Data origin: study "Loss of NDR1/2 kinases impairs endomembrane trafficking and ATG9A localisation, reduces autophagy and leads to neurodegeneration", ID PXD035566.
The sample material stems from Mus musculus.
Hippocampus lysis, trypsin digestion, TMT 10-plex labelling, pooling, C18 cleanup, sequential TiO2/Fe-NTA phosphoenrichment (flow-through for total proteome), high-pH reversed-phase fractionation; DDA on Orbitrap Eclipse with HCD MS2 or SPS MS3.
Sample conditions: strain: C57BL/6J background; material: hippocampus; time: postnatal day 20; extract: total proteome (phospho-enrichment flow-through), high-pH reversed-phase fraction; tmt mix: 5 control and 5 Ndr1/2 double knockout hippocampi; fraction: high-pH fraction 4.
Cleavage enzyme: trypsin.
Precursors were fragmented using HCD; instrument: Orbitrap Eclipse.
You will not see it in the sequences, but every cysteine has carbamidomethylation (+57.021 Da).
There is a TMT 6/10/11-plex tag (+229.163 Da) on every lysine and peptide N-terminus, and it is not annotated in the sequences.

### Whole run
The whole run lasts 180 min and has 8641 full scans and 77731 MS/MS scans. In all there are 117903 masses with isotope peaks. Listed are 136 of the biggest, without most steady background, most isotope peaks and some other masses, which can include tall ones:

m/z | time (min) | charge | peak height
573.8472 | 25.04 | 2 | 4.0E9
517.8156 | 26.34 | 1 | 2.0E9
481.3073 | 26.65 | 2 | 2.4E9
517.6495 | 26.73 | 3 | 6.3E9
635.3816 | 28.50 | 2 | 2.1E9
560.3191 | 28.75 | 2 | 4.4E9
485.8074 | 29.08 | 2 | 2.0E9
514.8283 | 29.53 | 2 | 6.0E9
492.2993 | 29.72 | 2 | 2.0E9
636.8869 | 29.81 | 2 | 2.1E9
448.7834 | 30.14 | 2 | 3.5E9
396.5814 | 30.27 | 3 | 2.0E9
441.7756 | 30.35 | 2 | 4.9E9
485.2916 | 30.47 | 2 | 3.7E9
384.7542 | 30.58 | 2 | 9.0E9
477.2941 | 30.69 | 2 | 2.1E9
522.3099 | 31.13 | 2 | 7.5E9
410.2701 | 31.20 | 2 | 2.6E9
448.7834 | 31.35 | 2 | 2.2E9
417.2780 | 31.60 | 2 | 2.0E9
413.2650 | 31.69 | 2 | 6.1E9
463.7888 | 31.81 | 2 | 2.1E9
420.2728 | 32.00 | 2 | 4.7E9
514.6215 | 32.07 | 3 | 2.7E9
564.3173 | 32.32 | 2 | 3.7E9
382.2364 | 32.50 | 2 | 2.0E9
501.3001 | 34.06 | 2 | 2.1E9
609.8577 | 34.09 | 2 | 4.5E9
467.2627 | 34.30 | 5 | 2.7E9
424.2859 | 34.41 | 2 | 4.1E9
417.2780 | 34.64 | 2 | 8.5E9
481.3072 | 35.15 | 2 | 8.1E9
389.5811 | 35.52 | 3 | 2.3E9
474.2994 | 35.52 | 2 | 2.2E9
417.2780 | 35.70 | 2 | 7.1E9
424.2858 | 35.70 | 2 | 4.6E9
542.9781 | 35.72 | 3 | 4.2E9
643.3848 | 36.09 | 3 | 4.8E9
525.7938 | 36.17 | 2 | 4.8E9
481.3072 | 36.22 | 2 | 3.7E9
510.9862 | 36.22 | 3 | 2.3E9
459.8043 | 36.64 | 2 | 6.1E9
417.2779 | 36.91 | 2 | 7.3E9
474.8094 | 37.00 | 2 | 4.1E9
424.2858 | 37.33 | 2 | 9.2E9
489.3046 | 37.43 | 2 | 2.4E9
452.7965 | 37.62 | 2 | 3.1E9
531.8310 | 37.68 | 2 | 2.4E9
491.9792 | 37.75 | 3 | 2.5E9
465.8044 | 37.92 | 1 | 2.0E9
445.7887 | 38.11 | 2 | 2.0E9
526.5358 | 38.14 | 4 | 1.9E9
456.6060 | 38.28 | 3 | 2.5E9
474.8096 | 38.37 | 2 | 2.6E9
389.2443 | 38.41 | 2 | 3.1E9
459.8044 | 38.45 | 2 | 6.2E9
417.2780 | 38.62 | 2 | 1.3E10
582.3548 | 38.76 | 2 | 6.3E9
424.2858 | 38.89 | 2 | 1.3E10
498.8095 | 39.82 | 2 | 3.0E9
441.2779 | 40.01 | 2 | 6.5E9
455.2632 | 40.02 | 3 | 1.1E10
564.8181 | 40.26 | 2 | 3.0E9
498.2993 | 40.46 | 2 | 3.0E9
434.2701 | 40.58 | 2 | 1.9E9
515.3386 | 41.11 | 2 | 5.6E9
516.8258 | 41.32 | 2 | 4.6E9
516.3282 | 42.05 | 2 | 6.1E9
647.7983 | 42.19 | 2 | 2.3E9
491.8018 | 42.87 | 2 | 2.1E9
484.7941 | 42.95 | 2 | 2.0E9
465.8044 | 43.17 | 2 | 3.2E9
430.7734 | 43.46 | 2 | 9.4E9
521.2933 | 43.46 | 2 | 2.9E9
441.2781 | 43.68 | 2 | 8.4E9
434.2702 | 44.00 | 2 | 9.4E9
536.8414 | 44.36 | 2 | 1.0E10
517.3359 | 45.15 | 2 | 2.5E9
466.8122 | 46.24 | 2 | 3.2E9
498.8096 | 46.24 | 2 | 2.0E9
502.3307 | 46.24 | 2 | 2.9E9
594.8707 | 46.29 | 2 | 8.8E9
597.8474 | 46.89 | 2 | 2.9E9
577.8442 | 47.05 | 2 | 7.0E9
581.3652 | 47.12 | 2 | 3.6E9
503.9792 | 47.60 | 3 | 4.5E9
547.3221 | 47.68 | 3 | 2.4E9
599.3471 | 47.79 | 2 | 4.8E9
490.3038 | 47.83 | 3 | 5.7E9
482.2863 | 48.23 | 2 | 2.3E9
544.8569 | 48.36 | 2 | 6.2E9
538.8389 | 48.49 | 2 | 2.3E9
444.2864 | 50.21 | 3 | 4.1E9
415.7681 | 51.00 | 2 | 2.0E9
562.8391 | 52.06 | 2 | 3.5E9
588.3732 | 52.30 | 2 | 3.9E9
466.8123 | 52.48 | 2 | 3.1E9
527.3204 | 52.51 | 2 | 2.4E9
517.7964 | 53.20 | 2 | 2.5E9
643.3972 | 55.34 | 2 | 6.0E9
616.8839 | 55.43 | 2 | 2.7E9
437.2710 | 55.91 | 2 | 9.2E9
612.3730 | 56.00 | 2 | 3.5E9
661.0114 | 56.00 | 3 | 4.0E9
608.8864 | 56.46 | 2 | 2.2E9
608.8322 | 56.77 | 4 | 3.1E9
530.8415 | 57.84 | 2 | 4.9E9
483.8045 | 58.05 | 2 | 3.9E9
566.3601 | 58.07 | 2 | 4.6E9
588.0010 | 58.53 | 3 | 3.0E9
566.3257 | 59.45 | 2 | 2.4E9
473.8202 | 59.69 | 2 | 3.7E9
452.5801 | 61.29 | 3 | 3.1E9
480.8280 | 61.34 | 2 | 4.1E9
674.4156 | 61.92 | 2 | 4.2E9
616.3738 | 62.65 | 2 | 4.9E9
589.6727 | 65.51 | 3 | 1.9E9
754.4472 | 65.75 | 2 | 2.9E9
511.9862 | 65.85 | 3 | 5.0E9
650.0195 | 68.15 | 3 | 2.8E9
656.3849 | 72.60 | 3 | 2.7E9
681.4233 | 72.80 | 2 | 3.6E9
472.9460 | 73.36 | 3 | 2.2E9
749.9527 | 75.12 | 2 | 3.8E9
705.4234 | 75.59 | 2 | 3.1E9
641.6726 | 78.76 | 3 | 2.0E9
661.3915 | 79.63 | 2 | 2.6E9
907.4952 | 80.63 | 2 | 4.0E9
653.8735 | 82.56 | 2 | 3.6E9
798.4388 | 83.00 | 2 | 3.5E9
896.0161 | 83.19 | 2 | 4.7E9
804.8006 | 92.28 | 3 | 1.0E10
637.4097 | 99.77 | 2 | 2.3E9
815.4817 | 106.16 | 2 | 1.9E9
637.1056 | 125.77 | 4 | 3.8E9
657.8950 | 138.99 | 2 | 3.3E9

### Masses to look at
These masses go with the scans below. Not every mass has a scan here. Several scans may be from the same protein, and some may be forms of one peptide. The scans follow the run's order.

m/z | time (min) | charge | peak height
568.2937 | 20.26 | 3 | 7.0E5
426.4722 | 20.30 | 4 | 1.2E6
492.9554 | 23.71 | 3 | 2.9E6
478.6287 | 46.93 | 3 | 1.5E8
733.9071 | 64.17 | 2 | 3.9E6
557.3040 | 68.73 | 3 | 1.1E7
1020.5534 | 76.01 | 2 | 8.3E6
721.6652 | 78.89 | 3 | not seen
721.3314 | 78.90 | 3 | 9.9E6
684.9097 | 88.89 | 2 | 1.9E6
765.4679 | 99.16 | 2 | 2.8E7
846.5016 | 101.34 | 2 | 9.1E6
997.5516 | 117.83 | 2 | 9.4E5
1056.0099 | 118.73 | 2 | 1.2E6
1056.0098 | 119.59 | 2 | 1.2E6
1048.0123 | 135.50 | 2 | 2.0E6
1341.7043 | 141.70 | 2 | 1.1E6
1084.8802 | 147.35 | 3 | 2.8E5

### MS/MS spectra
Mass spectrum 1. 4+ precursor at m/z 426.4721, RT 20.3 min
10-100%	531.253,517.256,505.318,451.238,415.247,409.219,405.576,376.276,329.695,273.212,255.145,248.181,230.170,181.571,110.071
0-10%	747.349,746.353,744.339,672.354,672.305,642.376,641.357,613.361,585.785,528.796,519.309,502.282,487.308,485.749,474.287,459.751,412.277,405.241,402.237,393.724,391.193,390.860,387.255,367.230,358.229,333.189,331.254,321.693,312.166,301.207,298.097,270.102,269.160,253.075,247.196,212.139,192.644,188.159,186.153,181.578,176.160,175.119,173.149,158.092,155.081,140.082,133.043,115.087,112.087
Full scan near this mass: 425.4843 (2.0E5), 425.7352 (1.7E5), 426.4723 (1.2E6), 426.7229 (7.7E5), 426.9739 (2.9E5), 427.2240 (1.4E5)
Peak assignments: imm. H (110.071); imm. R-NH3 (112.087); imm. C(cam) (133.043); intact tag (230.170); int CH-CO (270.102); a1 (273.212); int CH (298.097); b1 (301.207); y3++ (321.693); b5++ (329.695); b2 (358.229); y1 (376.276); a3 (387.255); b6++ (393.724); b3 (415.247); b7++ (451.238); a4 (474.287); y2-H2O (487.308); b4 (502.282); y2 (505.318); b8++ (531.253); b5-NH3 (641.357); y3 (642.376)
Likeliest peptide: AGGSRQDCHEK
Assignment confidence: confident
Other candidates: none
Source protein: Adenylosuccinate lyase (Adsl, P54822)

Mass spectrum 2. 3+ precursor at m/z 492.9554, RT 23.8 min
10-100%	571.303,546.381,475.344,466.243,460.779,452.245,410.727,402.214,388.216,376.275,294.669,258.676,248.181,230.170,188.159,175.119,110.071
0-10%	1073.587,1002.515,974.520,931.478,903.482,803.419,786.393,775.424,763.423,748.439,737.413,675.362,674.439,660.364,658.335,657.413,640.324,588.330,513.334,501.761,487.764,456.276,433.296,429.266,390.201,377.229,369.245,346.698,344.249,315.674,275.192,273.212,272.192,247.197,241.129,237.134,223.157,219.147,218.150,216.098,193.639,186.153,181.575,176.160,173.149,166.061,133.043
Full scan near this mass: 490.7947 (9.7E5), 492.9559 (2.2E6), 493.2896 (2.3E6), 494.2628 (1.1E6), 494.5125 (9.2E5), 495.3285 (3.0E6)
Peak assignments: b1++ (193.639); intact tag (230.170); b3++ (294.669); y1 (376.275); b5++ (402.214); b2-NH3 (456.276); b6++ (466.243); y2 (475.344); b7++ (501.761); y3 (546.381); b3-NH3 (571.303); b3 (588.330); y4-NH3 (657.413); b4-NH3 (658.335); y4 (674.439); b4 (675.362); a5 (775.424); b5-NH3 (786.393); b5 (803.419); a6 (903.482); b6 (931.478); a7 (974.520); b7 (1002.515); y8-H2O (1073.587)
Likeliest peptide: RSDSQQAVK
Assignment confidence: confident
Other candidates: none
Source protein: Sorting nexin-17 (Snx17, Q8BVL3)

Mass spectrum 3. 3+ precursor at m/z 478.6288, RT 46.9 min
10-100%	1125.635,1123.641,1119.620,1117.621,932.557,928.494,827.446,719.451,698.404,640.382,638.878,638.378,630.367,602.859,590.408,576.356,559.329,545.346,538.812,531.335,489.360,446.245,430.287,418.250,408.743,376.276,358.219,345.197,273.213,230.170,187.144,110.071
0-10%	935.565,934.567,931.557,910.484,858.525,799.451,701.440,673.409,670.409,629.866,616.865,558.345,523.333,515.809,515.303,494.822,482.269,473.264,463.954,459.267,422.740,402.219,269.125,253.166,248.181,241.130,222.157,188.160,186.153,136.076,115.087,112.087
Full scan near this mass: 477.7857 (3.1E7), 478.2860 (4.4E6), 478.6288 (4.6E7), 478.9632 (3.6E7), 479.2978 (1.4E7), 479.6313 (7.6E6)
Peak assignments: imm. R-NH3 (112.087); intact tag (230.170); b1 (345.197); b4++ (358.219); y1 (376.276); a2 (418.250); b5++ (422.740); b2 (446.245); b6++ (473.264); y2 (489.360); y6++ (494.822); a3 (531.335); y7++ (545.346); b3 (559.329); y3 (590.408); b4-NH3 (698.404); y4-H2O (701.440); y4 (719.451); b5-NH3 (827.446); y5-NH3 (858.525); b6-NH3 (928.494)
Likeliest peptide: DTLRETIK
Assignment confidence: confident
Other candidates: none
Source protein: Neuroligin-3 (Nlgn3, Q8BYM5)

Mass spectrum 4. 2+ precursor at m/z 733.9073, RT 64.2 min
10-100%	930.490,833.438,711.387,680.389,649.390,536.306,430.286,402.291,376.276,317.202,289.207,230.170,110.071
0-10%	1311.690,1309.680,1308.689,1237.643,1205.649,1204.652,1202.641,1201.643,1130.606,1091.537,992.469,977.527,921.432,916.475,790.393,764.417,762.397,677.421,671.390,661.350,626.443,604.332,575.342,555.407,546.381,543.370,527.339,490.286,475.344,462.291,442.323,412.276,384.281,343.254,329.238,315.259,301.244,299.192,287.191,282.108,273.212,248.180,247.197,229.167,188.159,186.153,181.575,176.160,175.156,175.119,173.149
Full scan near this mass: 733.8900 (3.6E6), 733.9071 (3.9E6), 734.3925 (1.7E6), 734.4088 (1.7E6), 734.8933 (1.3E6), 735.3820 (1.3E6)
Peak assignments: intact tag (230.170); y1 (376.276); a2 (462.291); y2 (475.344); b2 (490.286); y3 (546.381); b4 (661.350); y4 (677.421); a5 (762.397); b5 (790.393); b6 (921.432); y7 (977.527); b7 (992.469); b8 (1091.537)
Likeliest peptide: PYGNEMAVK
Assignment confidence: fairly confident
Other candidates: none
Source protein: Adenylosuccinate lyase (Adsl, P54822)

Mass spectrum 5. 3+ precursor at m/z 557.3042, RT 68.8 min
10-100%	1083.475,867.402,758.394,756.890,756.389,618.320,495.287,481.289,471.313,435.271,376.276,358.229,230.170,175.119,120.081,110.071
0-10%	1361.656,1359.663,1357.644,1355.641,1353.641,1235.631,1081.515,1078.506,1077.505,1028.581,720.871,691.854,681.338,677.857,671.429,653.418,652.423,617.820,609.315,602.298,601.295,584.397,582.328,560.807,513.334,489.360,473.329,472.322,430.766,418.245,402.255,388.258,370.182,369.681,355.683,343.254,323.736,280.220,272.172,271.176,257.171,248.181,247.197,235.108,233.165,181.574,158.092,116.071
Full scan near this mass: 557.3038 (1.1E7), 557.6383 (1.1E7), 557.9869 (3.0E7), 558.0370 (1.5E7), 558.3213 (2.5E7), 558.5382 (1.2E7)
Peak assignments: imm. F (120.081); y1-NH3 (158.092); y1 (175.119); intact tag (230.170); y2-NH3 (271.176); b3++ (402.255); y3-NH3 (418.245); b4++ (430.766); y3 (435.271); b5++ (495.287); b6++ (560.807); b7-H2O++ (609.315); b7++ (618.320); y5 (681.338); b8++ (691.854); y7 (867.402); y9 (1083.475); b7 (1235.631)
Likeliest peptide: KSEGEMDFLR
Assignment confidence: confident
Other candidates: none
Source protein: Eukaryotic translation initiation factor 3 subunit L (Eif3l, Q8QZY1)

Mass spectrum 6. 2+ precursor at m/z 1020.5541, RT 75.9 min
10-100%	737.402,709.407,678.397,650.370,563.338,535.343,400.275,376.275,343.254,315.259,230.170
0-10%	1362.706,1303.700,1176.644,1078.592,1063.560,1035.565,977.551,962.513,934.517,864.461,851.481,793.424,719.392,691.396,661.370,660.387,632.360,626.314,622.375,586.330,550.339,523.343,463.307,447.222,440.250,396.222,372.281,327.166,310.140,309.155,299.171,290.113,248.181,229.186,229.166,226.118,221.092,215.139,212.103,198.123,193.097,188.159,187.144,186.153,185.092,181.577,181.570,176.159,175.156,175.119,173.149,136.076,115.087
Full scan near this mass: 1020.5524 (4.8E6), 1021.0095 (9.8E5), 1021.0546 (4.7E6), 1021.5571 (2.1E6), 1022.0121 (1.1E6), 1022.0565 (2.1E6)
Peak assignments: imm. Y (136.076); int SP (185.092); int TL-CO (187.144); int GY-CO (193.097); int PQ-CO (198.123); int TL (215.139); int GY (221.092); int PQ (226.118); intact tag (230.170); int PQT-H2O (309.155); a1 (315.259); int PQT (327.166); b1 (343.254); a2 (372.281); y1 (376.275); b2 (400.275); int PQTL (440.250); y2 (463.307); a3 (535.343); y3 (550.339); b3 (563.338); a4 (622.375); int PQTLAD (626.314); b4-H2O (632.360); b4 (650.370); y4-H2O (660.387); y4-NH3 (661.370); y4 (678.397); a5 (709.407); b5-H2O (719.392); b5 (737.402); y5 (793.424); y6 (864.461); a7 (934.517); b7 (962.513); y7 (977.551); a8 (1035.565); b8 (1063.560); y8 (1078.592); b9 (1176.644); y10 (1303.700); b11 (1362.706)
Likeliest peptide: IGYSSPQTLADQSSK
Assignment confidence: confident
Other candidates: none
Source protein: Fatty acid CoA ligase Acsl3 (Acsl3, Q9CZW4)

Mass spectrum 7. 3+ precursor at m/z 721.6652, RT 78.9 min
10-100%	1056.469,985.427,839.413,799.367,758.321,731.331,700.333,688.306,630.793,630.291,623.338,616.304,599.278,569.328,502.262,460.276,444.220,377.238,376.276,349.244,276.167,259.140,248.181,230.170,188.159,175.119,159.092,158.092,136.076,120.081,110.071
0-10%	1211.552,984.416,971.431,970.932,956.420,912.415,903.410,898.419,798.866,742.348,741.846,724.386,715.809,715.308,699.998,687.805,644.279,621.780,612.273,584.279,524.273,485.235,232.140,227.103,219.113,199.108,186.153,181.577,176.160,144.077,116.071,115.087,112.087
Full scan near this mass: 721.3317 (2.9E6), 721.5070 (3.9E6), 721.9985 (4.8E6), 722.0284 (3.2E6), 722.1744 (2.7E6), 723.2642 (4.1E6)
Peak assignments: imm. R-NH3 (112.087); imm. F (120.081); imm. Y (136.076); y1-NH3 (158.092); imm. W (159.092); y1 (175.119); int PE-CO (199.108); int PE (227.103); intact tag (230.170); y2-NH3 (259.140); y2 (276.167); a1 (349.244); b1 (377.238); y7++ (444.220); b2-CH4SO (460.276); y4-NH3 (485.235); y4 (502.262); b2 (524.273); y5-NH3 (599.278); y5 (616.304); y10-NH3++ (621.780); b3-CH4SO (623.338); y10++ (630.291); y10++ isotope (630.793); y11++ (687.805); y11++ isotope (688.306); p-CH4SO+++ (699.998); p-CH4SO+++ isotope (700.333); b4-CH4SO (724.386); y6 (731.331); b5-CH4SO (839.413); b5 (903.410); y8-NH3 (985.427); y9-NH3 (1056.469); b8-CH4SO (1211.552)
Likeliest peptide: FM[Oxidation]YTDWADRDNPETR selected as M+1
Assignment confidence: confident
Other candidates: none
Source protein: Neuroligin-3 (Nlgn3, Q8BYM5)

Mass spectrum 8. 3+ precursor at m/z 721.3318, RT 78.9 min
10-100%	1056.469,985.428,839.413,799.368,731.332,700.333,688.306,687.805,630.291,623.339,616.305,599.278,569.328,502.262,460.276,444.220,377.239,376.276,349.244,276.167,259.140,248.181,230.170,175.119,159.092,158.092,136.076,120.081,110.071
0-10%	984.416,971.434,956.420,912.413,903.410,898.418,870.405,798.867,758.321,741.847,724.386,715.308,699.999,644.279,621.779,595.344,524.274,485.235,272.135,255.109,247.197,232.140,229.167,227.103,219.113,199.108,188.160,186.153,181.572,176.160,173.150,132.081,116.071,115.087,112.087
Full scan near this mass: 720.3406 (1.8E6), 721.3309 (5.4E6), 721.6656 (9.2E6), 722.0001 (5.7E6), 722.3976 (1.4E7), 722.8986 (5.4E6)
Peak assignments: imm. R-NH3 (112.087); imm. F (120.081); imm. Y (136.076); y1-NH3 (158.092); imm. W (159.092); y1 (175.119); int PE-CO (199.108); int PE (227.103); intact tag (230.170); y2-NH3 (259.140); int DR (272.135); y2 (276.167); a1 (349.244); b1 (377.239); y7++ (444.220); b2-CH4SO (460.276); y4-NH3 (485.235); y4 (502.262); b2 (524.274); y5-NH3 (599.278); y5 (616.305); y10-NH3++ (621.779); b3-CH4SO (623.339); y10++ (630.291); y11++ (687.805); y11++ isotope (688.306); p-CH4SO+++ (699.999); b4-CH4SO (724.386); y6 (731.332); b5-CH4SO (839.413); y7-NH3 (870.405); b5 (903.410); y8-NH3 (985.428); y9-NH3 (1056.469)
Likeliest peptide: FM[Oxidation]YTDWADRDNPETR
Assignment confidence: confident
Other candidates: none
Source protein: Neuroligin-3 (Nlgn3, Q8BYM5)

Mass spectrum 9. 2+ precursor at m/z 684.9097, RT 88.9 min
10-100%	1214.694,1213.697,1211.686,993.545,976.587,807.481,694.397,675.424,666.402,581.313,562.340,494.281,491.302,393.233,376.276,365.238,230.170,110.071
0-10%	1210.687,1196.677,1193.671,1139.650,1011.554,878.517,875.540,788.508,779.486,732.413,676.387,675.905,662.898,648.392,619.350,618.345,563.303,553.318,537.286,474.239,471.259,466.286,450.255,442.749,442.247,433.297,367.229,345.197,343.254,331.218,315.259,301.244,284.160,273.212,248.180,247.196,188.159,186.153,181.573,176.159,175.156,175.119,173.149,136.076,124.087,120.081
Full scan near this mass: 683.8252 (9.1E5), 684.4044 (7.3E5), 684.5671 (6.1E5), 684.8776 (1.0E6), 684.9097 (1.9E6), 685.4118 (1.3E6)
Peak assignments: imm. Y (136.076); intact tag (230.170); a1 (365.238); y1 (376.276); b1 (393.233); a2 (466.286); y2 (491.302); b2 (494.281); a3 (553.318); y3 (562.340); b3-H2O (563.303); b3 (581.313); a4 (666.402); y4 (675.424); p-H2O++ (675.905); b4 (694.397); a5 (779.486); y5 (788.508); b5 (807.481); y6 (875.540); b6 (878.517); y7 (976.587); b7 (993.545)
Likeliest peptide: YTSLLADK
Assignment confidence: confident
Other candidates: none
Source protein: Neuroligin-3 (Nlgn3, Q8BYM5)

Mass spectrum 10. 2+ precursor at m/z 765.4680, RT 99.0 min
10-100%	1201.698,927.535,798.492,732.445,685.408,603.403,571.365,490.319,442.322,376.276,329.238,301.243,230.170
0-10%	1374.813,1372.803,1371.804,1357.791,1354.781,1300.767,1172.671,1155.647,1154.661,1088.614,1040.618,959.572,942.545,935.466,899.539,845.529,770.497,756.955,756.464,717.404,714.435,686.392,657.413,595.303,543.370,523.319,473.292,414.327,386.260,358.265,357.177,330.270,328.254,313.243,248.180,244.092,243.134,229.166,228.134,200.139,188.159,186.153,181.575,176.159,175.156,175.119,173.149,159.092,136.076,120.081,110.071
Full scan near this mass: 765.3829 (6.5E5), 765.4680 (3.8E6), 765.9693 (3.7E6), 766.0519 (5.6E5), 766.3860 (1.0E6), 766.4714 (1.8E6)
Peak assignments: int NI-CO (200.139); int NI (228.134); intact tag (230.170); int LE (243.134); int EN (244.092); a1 (301.243); b1 (329.238); int LEN (357.177); y1-H2O (358.265); y1 (376.276); a2 (414.327); b2 (442.322); y2-NH3 (473.292); y2 (490.319); a3 (543.370); b3 (571.365); y3 (603.403); a4 (657.413); b4 (685.408); y4-H2O (714.435); y4 (732.445); p-H2O++ (756.464); p-NH3++ (756.955); a5 (770.497); b5 (798.492); y5 (845.529); a6 (899.539); b6 (927.535); y6-NH3 (942.545); y6 (959.572); b7 (1040.618); y7 (1088.614); b8 (1154.661); y8 (1201.698)
Likeliest peptide: VLENIELNK
Assignment confidence: confident
Other candidates: none
Source protein: Eukaryotic translation initiation factor 3 subunit L (Eif3l, Q8QZY1)

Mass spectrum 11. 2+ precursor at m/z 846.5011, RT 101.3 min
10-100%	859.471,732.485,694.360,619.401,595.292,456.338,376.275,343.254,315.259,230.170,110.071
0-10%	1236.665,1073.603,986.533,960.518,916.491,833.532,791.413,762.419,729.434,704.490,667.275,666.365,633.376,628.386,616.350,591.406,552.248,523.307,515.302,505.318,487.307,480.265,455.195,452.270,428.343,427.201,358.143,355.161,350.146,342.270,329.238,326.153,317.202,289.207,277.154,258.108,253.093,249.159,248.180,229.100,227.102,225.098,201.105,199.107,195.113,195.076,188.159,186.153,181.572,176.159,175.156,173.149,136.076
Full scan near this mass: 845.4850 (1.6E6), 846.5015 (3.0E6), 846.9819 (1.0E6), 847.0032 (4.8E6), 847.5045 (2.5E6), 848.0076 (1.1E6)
Peak assignments: imm. Y (136.076); intact tag (230.170); a1 (315.259); b1 (343.254); int PEQ (355.161); y1 (376.275); a2 (428.343); b2 (456.338); y2-H2O (487.307); y2 (505.318); a3 (591.406); y3-NH3 (616.350); b3 (619.401); y3 (633.376); a4 (704.490); b4 (732.485); y4 (762.419); b5 (833.532); y5 (859.471); y6 (960.518); y7 (1073.603); y8 (1236.665)
Likeliest peptide: ILYLTPEQEK
Assignment confidence: confident
Other candidates: none
Source protein: Eukaryotic peptide chain release factor subunit 1 (Etf1, Q8BWY3)

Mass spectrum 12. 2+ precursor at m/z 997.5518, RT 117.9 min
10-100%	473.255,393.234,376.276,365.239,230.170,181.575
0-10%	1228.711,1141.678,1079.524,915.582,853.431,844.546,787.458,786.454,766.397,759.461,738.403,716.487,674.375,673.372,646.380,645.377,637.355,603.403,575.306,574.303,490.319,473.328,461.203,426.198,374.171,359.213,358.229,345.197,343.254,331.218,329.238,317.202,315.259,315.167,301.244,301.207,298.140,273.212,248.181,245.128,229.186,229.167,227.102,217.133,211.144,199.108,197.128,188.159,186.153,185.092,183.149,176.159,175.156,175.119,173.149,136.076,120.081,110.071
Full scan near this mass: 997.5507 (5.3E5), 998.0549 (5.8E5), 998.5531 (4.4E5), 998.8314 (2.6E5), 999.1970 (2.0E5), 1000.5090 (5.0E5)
Peak assignments: imm. F (120.081); imm. Y (136.076); intact tag (230.170); int PEA (298.140); a1 (365.239); int PFE (374.171); y1 (376.276); b1 (393.234); int PEAQ (426.198); int PFES (461.203); y2 (490.319); y3 (603.403); b3 (637.355); y4 (716.487); a4 (738.403); b4 (766.397); y5 (844.546); b5 (853.431); y6 (915.582); b7 (1079.524); y8 (1141.678); y9 (1228.711)
Likeliest peptide: YPFESPEAQLLNK
Assignment confidence: confident
Other candidates: none
Source protein: Ribonucleoside-diphosphate reductase large subunit (Rrm1, P07742)

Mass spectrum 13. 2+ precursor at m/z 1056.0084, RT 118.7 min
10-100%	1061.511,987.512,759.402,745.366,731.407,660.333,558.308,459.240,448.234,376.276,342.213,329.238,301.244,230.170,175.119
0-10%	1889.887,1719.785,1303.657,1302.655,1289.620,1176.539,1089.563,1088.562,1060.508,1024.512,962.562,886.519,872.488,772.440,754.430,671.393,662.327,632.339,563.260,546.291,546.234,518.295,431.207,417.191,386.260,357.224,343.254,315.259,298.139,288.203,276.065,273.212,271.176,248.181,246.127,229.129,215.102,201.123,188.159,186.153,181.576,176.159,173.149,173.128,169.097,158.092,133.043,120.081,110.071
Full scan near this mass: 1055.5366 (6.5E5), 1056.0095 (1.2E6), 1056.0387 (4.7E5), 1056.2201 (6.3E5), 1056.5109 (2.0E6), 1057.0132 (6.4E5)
Peak assignments: imm. C(cam) (133.043); y1-NH3 (158.092); y1 (175.119); intact tag (230.170); y2-NH3 (271.176); y2 (288.203); a1 (301.244); b1 (329.238); b2 (386.260); y3-NH3 (431.207); y3 (448.234); a3 (518.295); y4-NH3 (546.234); b3 (546.291); y4 (563.260); a4 (632.339); b4 (660.333); y5 (662.327); a5 (731.407); y6-CH4SO (745.366); b5 (759.402); b6 (872.488); b7 (987.512); y9-CH4SO (1060.508); y9-CH4SO isotope (1061.511); b8 (1088.562); b8 isotope (1089.563); b10 (1302.655); b10 isotope (1303.657)
Likeliest peptide: VGCNVLDTVDM[Oxidation]VDCLR
Assignment confidence: confident
Other candidates: none
Source protein: Neuroligin-3 (Nlgn3, Q8BYM5)

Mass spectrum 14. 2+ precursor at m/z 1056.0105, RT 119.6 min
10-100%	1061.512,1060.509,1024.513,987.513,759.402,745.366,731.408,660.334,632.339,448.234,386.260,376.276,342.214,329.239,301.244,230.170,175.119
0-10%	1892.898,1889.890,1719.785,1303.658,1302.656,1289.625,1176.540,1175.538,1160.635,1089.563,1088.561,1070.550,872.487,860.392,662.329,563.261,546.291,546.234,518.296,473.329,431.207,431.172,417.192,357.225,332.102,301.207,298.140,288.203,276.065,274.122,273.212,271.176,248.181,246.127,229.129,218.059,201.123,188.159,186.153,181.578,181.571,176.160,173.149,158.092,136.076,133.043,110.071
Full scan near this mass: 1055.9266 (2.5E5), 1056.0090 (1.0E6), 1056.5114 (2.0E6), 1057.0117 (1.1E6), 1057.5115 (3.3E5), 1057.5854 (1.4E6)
The same precursor as scan 13. Shared peaks include that scan's b7, b8, b10, y1, y2, y3, y4 and y5.
Peak assignments: imm. C(cam) (133.043); y1-NH3 (158.092); y1 (175.119); int TV (201.123); int GC (218.059); intact tag (230.170); int CL-CO (246.127); y2-NH3 (271.176); int CL (274.122); int DC (276.065); y2 (288.203); a1 (301.244); b1 (329.239); int GCN (332.102); b2 (386.260); int GCNV (431.172); y3-NH3 (431.207); y3 (448.234); a3 (518.296); y4-NH3 (546.234); b3 (546.291); y4 (563.261); a4 (632.339); b4 (660.334); y5 (662.329); a5 (731.408); y6-CH4SO (745.366); b5 (759.402); y7-CH4SO (860.392); b6 (872.487); b7 (987.513); y9-CH4SO (1060.509); y9-CH4SO isotope (1061.512); b8-H2O (1070.550); b8 (1088.561); b8 isotope (1089.563); y10-CH4SO (1175.538); y10-CH4SO isotope (1176.540); b10 (1302.656); b10 isotope (1303.658)
Likeliest peptide: VGCNVLDTVDM[Oxidation]VDCLR
Assignment confidence: confident
Other candidates: none
Source protein: Neuroligin-3 (Nlgn3, Q8BYM5)

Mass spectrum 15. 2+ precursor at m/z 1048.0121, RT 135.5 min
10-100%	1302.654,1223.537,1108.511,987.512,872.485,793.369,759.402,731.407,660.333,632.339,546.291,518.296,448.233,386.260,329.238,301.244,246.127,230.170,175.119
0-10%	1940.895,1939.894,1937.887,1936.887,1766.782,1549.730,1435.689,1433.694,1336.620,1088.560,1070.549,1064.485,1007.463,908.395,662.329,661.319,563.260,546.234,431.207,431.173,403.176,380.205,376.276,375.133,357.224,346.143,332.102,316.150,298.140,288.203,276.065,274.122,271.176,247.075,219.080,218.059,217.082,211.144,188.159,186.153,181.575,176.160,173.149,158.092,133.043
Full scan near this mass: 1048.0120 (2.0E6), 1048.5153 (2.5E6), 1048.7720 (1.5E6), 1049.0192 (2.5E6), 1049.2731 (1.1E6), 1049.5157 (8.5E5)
Relative to scan 13, this peptide measures about 15.99 Da lighter. Shared peaks include scan 13's b7, b8, b10, y1, y2, y3, y4 and y5.
Peak assignments: imm. C(cam) (133.043); y1-NH3 (158.092); y1 (175.119); int DT (217.082); int GC (218.059); int DM-CO (219.080); intact tag (230.170); int CL-CO (246.127); int DM (247.075); y2-NH3 (271.176); int CL (274.122); int DC (276.065); y2 (288.203); int DTV-H2O (298.140); a1 (301.244); int DTV (316.150); b1 (329.238); int GCN (332.102); int VDM (346.143); int VDC (375.133); b2 (386.260); int GCNV (431.173); y3-NH3 (431.207); y3 (448.233); a3 (518.296); y4-NH3 (546.234); b3 (546.291); y4 (563.260); a4 (632.339); b4 (660.333); y5 (662.329); a5 (731.407); b5 (759.402); y6 (793.369); b6 (872.485); y7 (908.395); b7 (987.512); y8 (1007.463); b8-H2O (1070.549); b8 (1088.560); y9 (1108.511); y10 (1223.537); b10 (1302.654); y11 (1336.620); b11 (1433.694); y12 (1435.689); y13 (1549.730); y15 (1766.782)
Likeliest peptide: VGCNVLDTVDMVDCLR
Assignment confidence: confident
Other candidates: none
Source protein: Neuroligin-3 (Nlgn3, Q8BYM5)

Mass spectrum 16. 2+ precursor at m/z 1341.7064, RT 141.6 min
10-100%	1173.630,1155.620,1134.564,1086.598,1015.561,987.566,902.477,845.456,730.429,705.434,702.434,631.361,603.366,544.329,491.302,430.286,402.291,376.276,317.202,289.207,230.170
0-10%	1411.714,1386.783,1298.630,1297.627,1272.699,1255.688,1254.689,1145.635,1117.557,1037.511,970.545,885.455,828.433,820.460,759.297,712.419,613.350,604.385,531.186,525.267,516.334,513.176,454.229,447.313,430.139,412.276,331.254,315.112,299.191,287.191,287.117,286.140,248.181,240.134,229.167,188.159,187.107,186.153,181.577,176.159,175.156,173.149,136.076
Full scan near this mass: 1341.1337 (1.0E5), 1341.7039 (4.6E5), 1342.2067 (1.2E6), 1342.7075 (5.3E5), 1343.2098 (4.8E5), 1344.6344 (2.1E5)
Peak assignments: imm. Y (136.076); int SV (187.107); intact tag (230.170); int DGL (286.140); a1 (289.207); int PGC (315.112); b1 (317.202); y1 (376.276); a2 (402.291); b2-H2O (412.276); int PGCD (430.139); b2 (430.286); y2 (491.302); a3 (516.334); int PGCDT (531.186); b3 (544.329); a4 (603.366); y3 (604.385); b4-H2O (613.350); b4 (631.361); a5 (702.434); y4 (705.434); b5-H2O (712.419); b5 (730.429); y5 (820.460); b6-NH3 (828.433); b6 (845.456); b7-NH3 (885.455); b7 (902.477); a8 (987.566); b8 (1015.561); y7 (1037.511); b9 (1086.598); y8 (1134.564); a10 (1145.635); b10-H2O (1155.620); b10 (1173.630); b11-H2O (1254.689); b11-H2O isotope (1255.688); b11 (1272.699); y9 (1297.627); y9 isotope (1298.630)
Likeliest peptide: SINSVDGLASVLYPGCDTLDK
Assignment confidence: confident
Other candidates: none
Source protein: Fatty acid CoA ligase Acsl3 (Acsl3, Q9CZW4)

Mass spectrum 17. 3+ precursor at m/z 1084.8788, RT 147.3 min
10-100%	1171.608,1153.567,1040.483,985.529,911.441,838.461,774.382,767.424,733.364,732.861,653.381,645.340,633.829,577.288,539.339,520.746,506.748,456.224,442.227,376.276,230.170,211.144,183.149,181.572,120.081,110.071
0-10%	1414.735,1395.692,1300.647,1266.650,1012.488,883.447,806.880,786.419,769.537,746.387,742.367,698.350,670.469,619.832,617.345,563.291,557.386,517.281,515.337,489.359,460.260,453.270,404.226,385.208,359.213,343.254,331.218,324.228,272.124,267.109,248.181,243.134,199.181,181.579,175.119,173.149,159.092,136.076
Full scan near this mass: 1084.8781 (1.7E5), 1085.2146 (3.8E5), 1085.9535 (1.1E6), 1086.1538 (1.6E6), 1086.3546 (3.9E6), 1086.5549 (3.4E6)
Peak assignments: imm. H (110.071); imm. F (120.081); imm. Y (136.076); imm. W (159.092); int PL-CO (183.149); int PL (211.144); intact tag (230.170); int EL (243.134); int EH (267.109); int PLL (324.228); a1 (331.218); b1 (359.213); y1 (376.276); int PLLE (453.270); b6++ (456.224); b2 (460.260); b3 (517.281); b7++ (520.746); y2 (539.339); b8++ (577.288); a4 (617.345); b9++ (633.829); b4 (645.340); y3 (653.381); b10++ (698.350); b11-H2O++ (732.861); b11-H2O++ isotope (733.364); a5 (746.387); y4 (767.424); b5 (774.382); int PLLEWF (786.419); y5 (838.461); a6 (883.447); b6 (911.441); y6 (985.529); a7 (1012.488); b7 (1040.483); b8 (1153.567); y7 (1171.608); b9 (1266.650); y8 (1300.647); b10 (1395.692)
Likeliest peptide: ETGQEHELIESM[Oxidation]PLLEWFANNYK
Assignment confidence: confident
Other candidates: none
Source protein: Eukaryotic peptide chain release factor subunit 1 (Etf1, Q8BWY3)

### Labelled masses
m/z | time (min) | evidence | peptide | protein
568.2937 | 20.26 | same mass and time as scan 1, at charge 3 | AGGSRQDCHEK | Adsl
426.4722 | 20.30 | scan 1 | AGGSRQDCHEK | Adsl
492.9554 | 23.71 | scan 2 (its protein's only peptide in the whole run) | RSDSQQAVK | Snx17 (rests on one peptide)
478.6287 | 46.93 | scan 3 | DTLRETIK | Nlgn3
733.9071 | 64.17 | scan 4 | PYGNEMAVK | Adsl
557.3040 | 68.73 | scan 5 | KSEGEMDFLR | Eif3l
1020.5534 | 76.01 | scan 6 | IGYSSPQTLADQSSK | Acsl3
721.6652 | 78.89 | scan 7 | FM[Oxidation]YTDWADRDNPETR selected as M+1 | Nlgn3
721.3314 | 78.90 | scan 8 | FM[Oxidation]YTDWADRDNPETR | Nlgn3
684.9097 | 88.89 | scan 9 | YTSLLADK | Nlgn3
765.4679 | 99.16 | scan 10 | VLENIELNK | Eif3l
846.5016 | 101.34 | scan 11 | ILYLTPEQEK | Etf1
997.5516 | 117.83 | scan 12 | YPFESPEAQLLNK | Rrm1
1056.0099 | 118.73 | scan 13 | VGCNVLDTVDM[Oxidation]VDCLR | Nlgn3
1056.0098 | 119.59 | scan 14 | VGCNVLDTVDM[Oxidation]VDCLR | Nlgn3
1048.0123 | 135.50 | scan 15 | VGCNVLDTVDMVDCLR | Nlgn3
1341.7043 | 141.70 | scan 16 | SINSVDGLASVLYPGCDTLDK | Acsl3
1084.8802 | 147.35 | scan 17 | ETGQEHELIESM[Oxidation]PLLEWFANNYK | Etf1

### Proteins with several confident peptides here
- Scans 1 and 4: 2 peptides of Adenylosuccinate lyase (Adsl, P54822). These scans cover residues 392-402 and 471-479 of its 484 residues.
- Scans 3, 7, 8, 9, 13, 14 and 15: 4 peptides of Neuroligin-3 (Nlgn3, Q8BYM5). These scans cover residues 307-330 and 425-447 of its 825 residues.
- Scans 5 and 10: 2 peptides of Eukaryotic translation initiation factor 3 subunit L (Eif3l, Q8QZY1). These scans cover residues 207-216 and 293-301 of its 564 residues.
- Scans 6 and 16: 2 peptides of Fatty acid CoA ligase Acsl3 (Acsl3, Q9CZW4). These scans cover residues 70-90 and 349-363 of its 720 residues.
- Scans 11 and 17: 2 peptides of Eukaryotic peptide chain release factor subunit 1 (Etf1, Q8BWY3). These scans cover residues 343-352 and 361-383 of its 437 residues.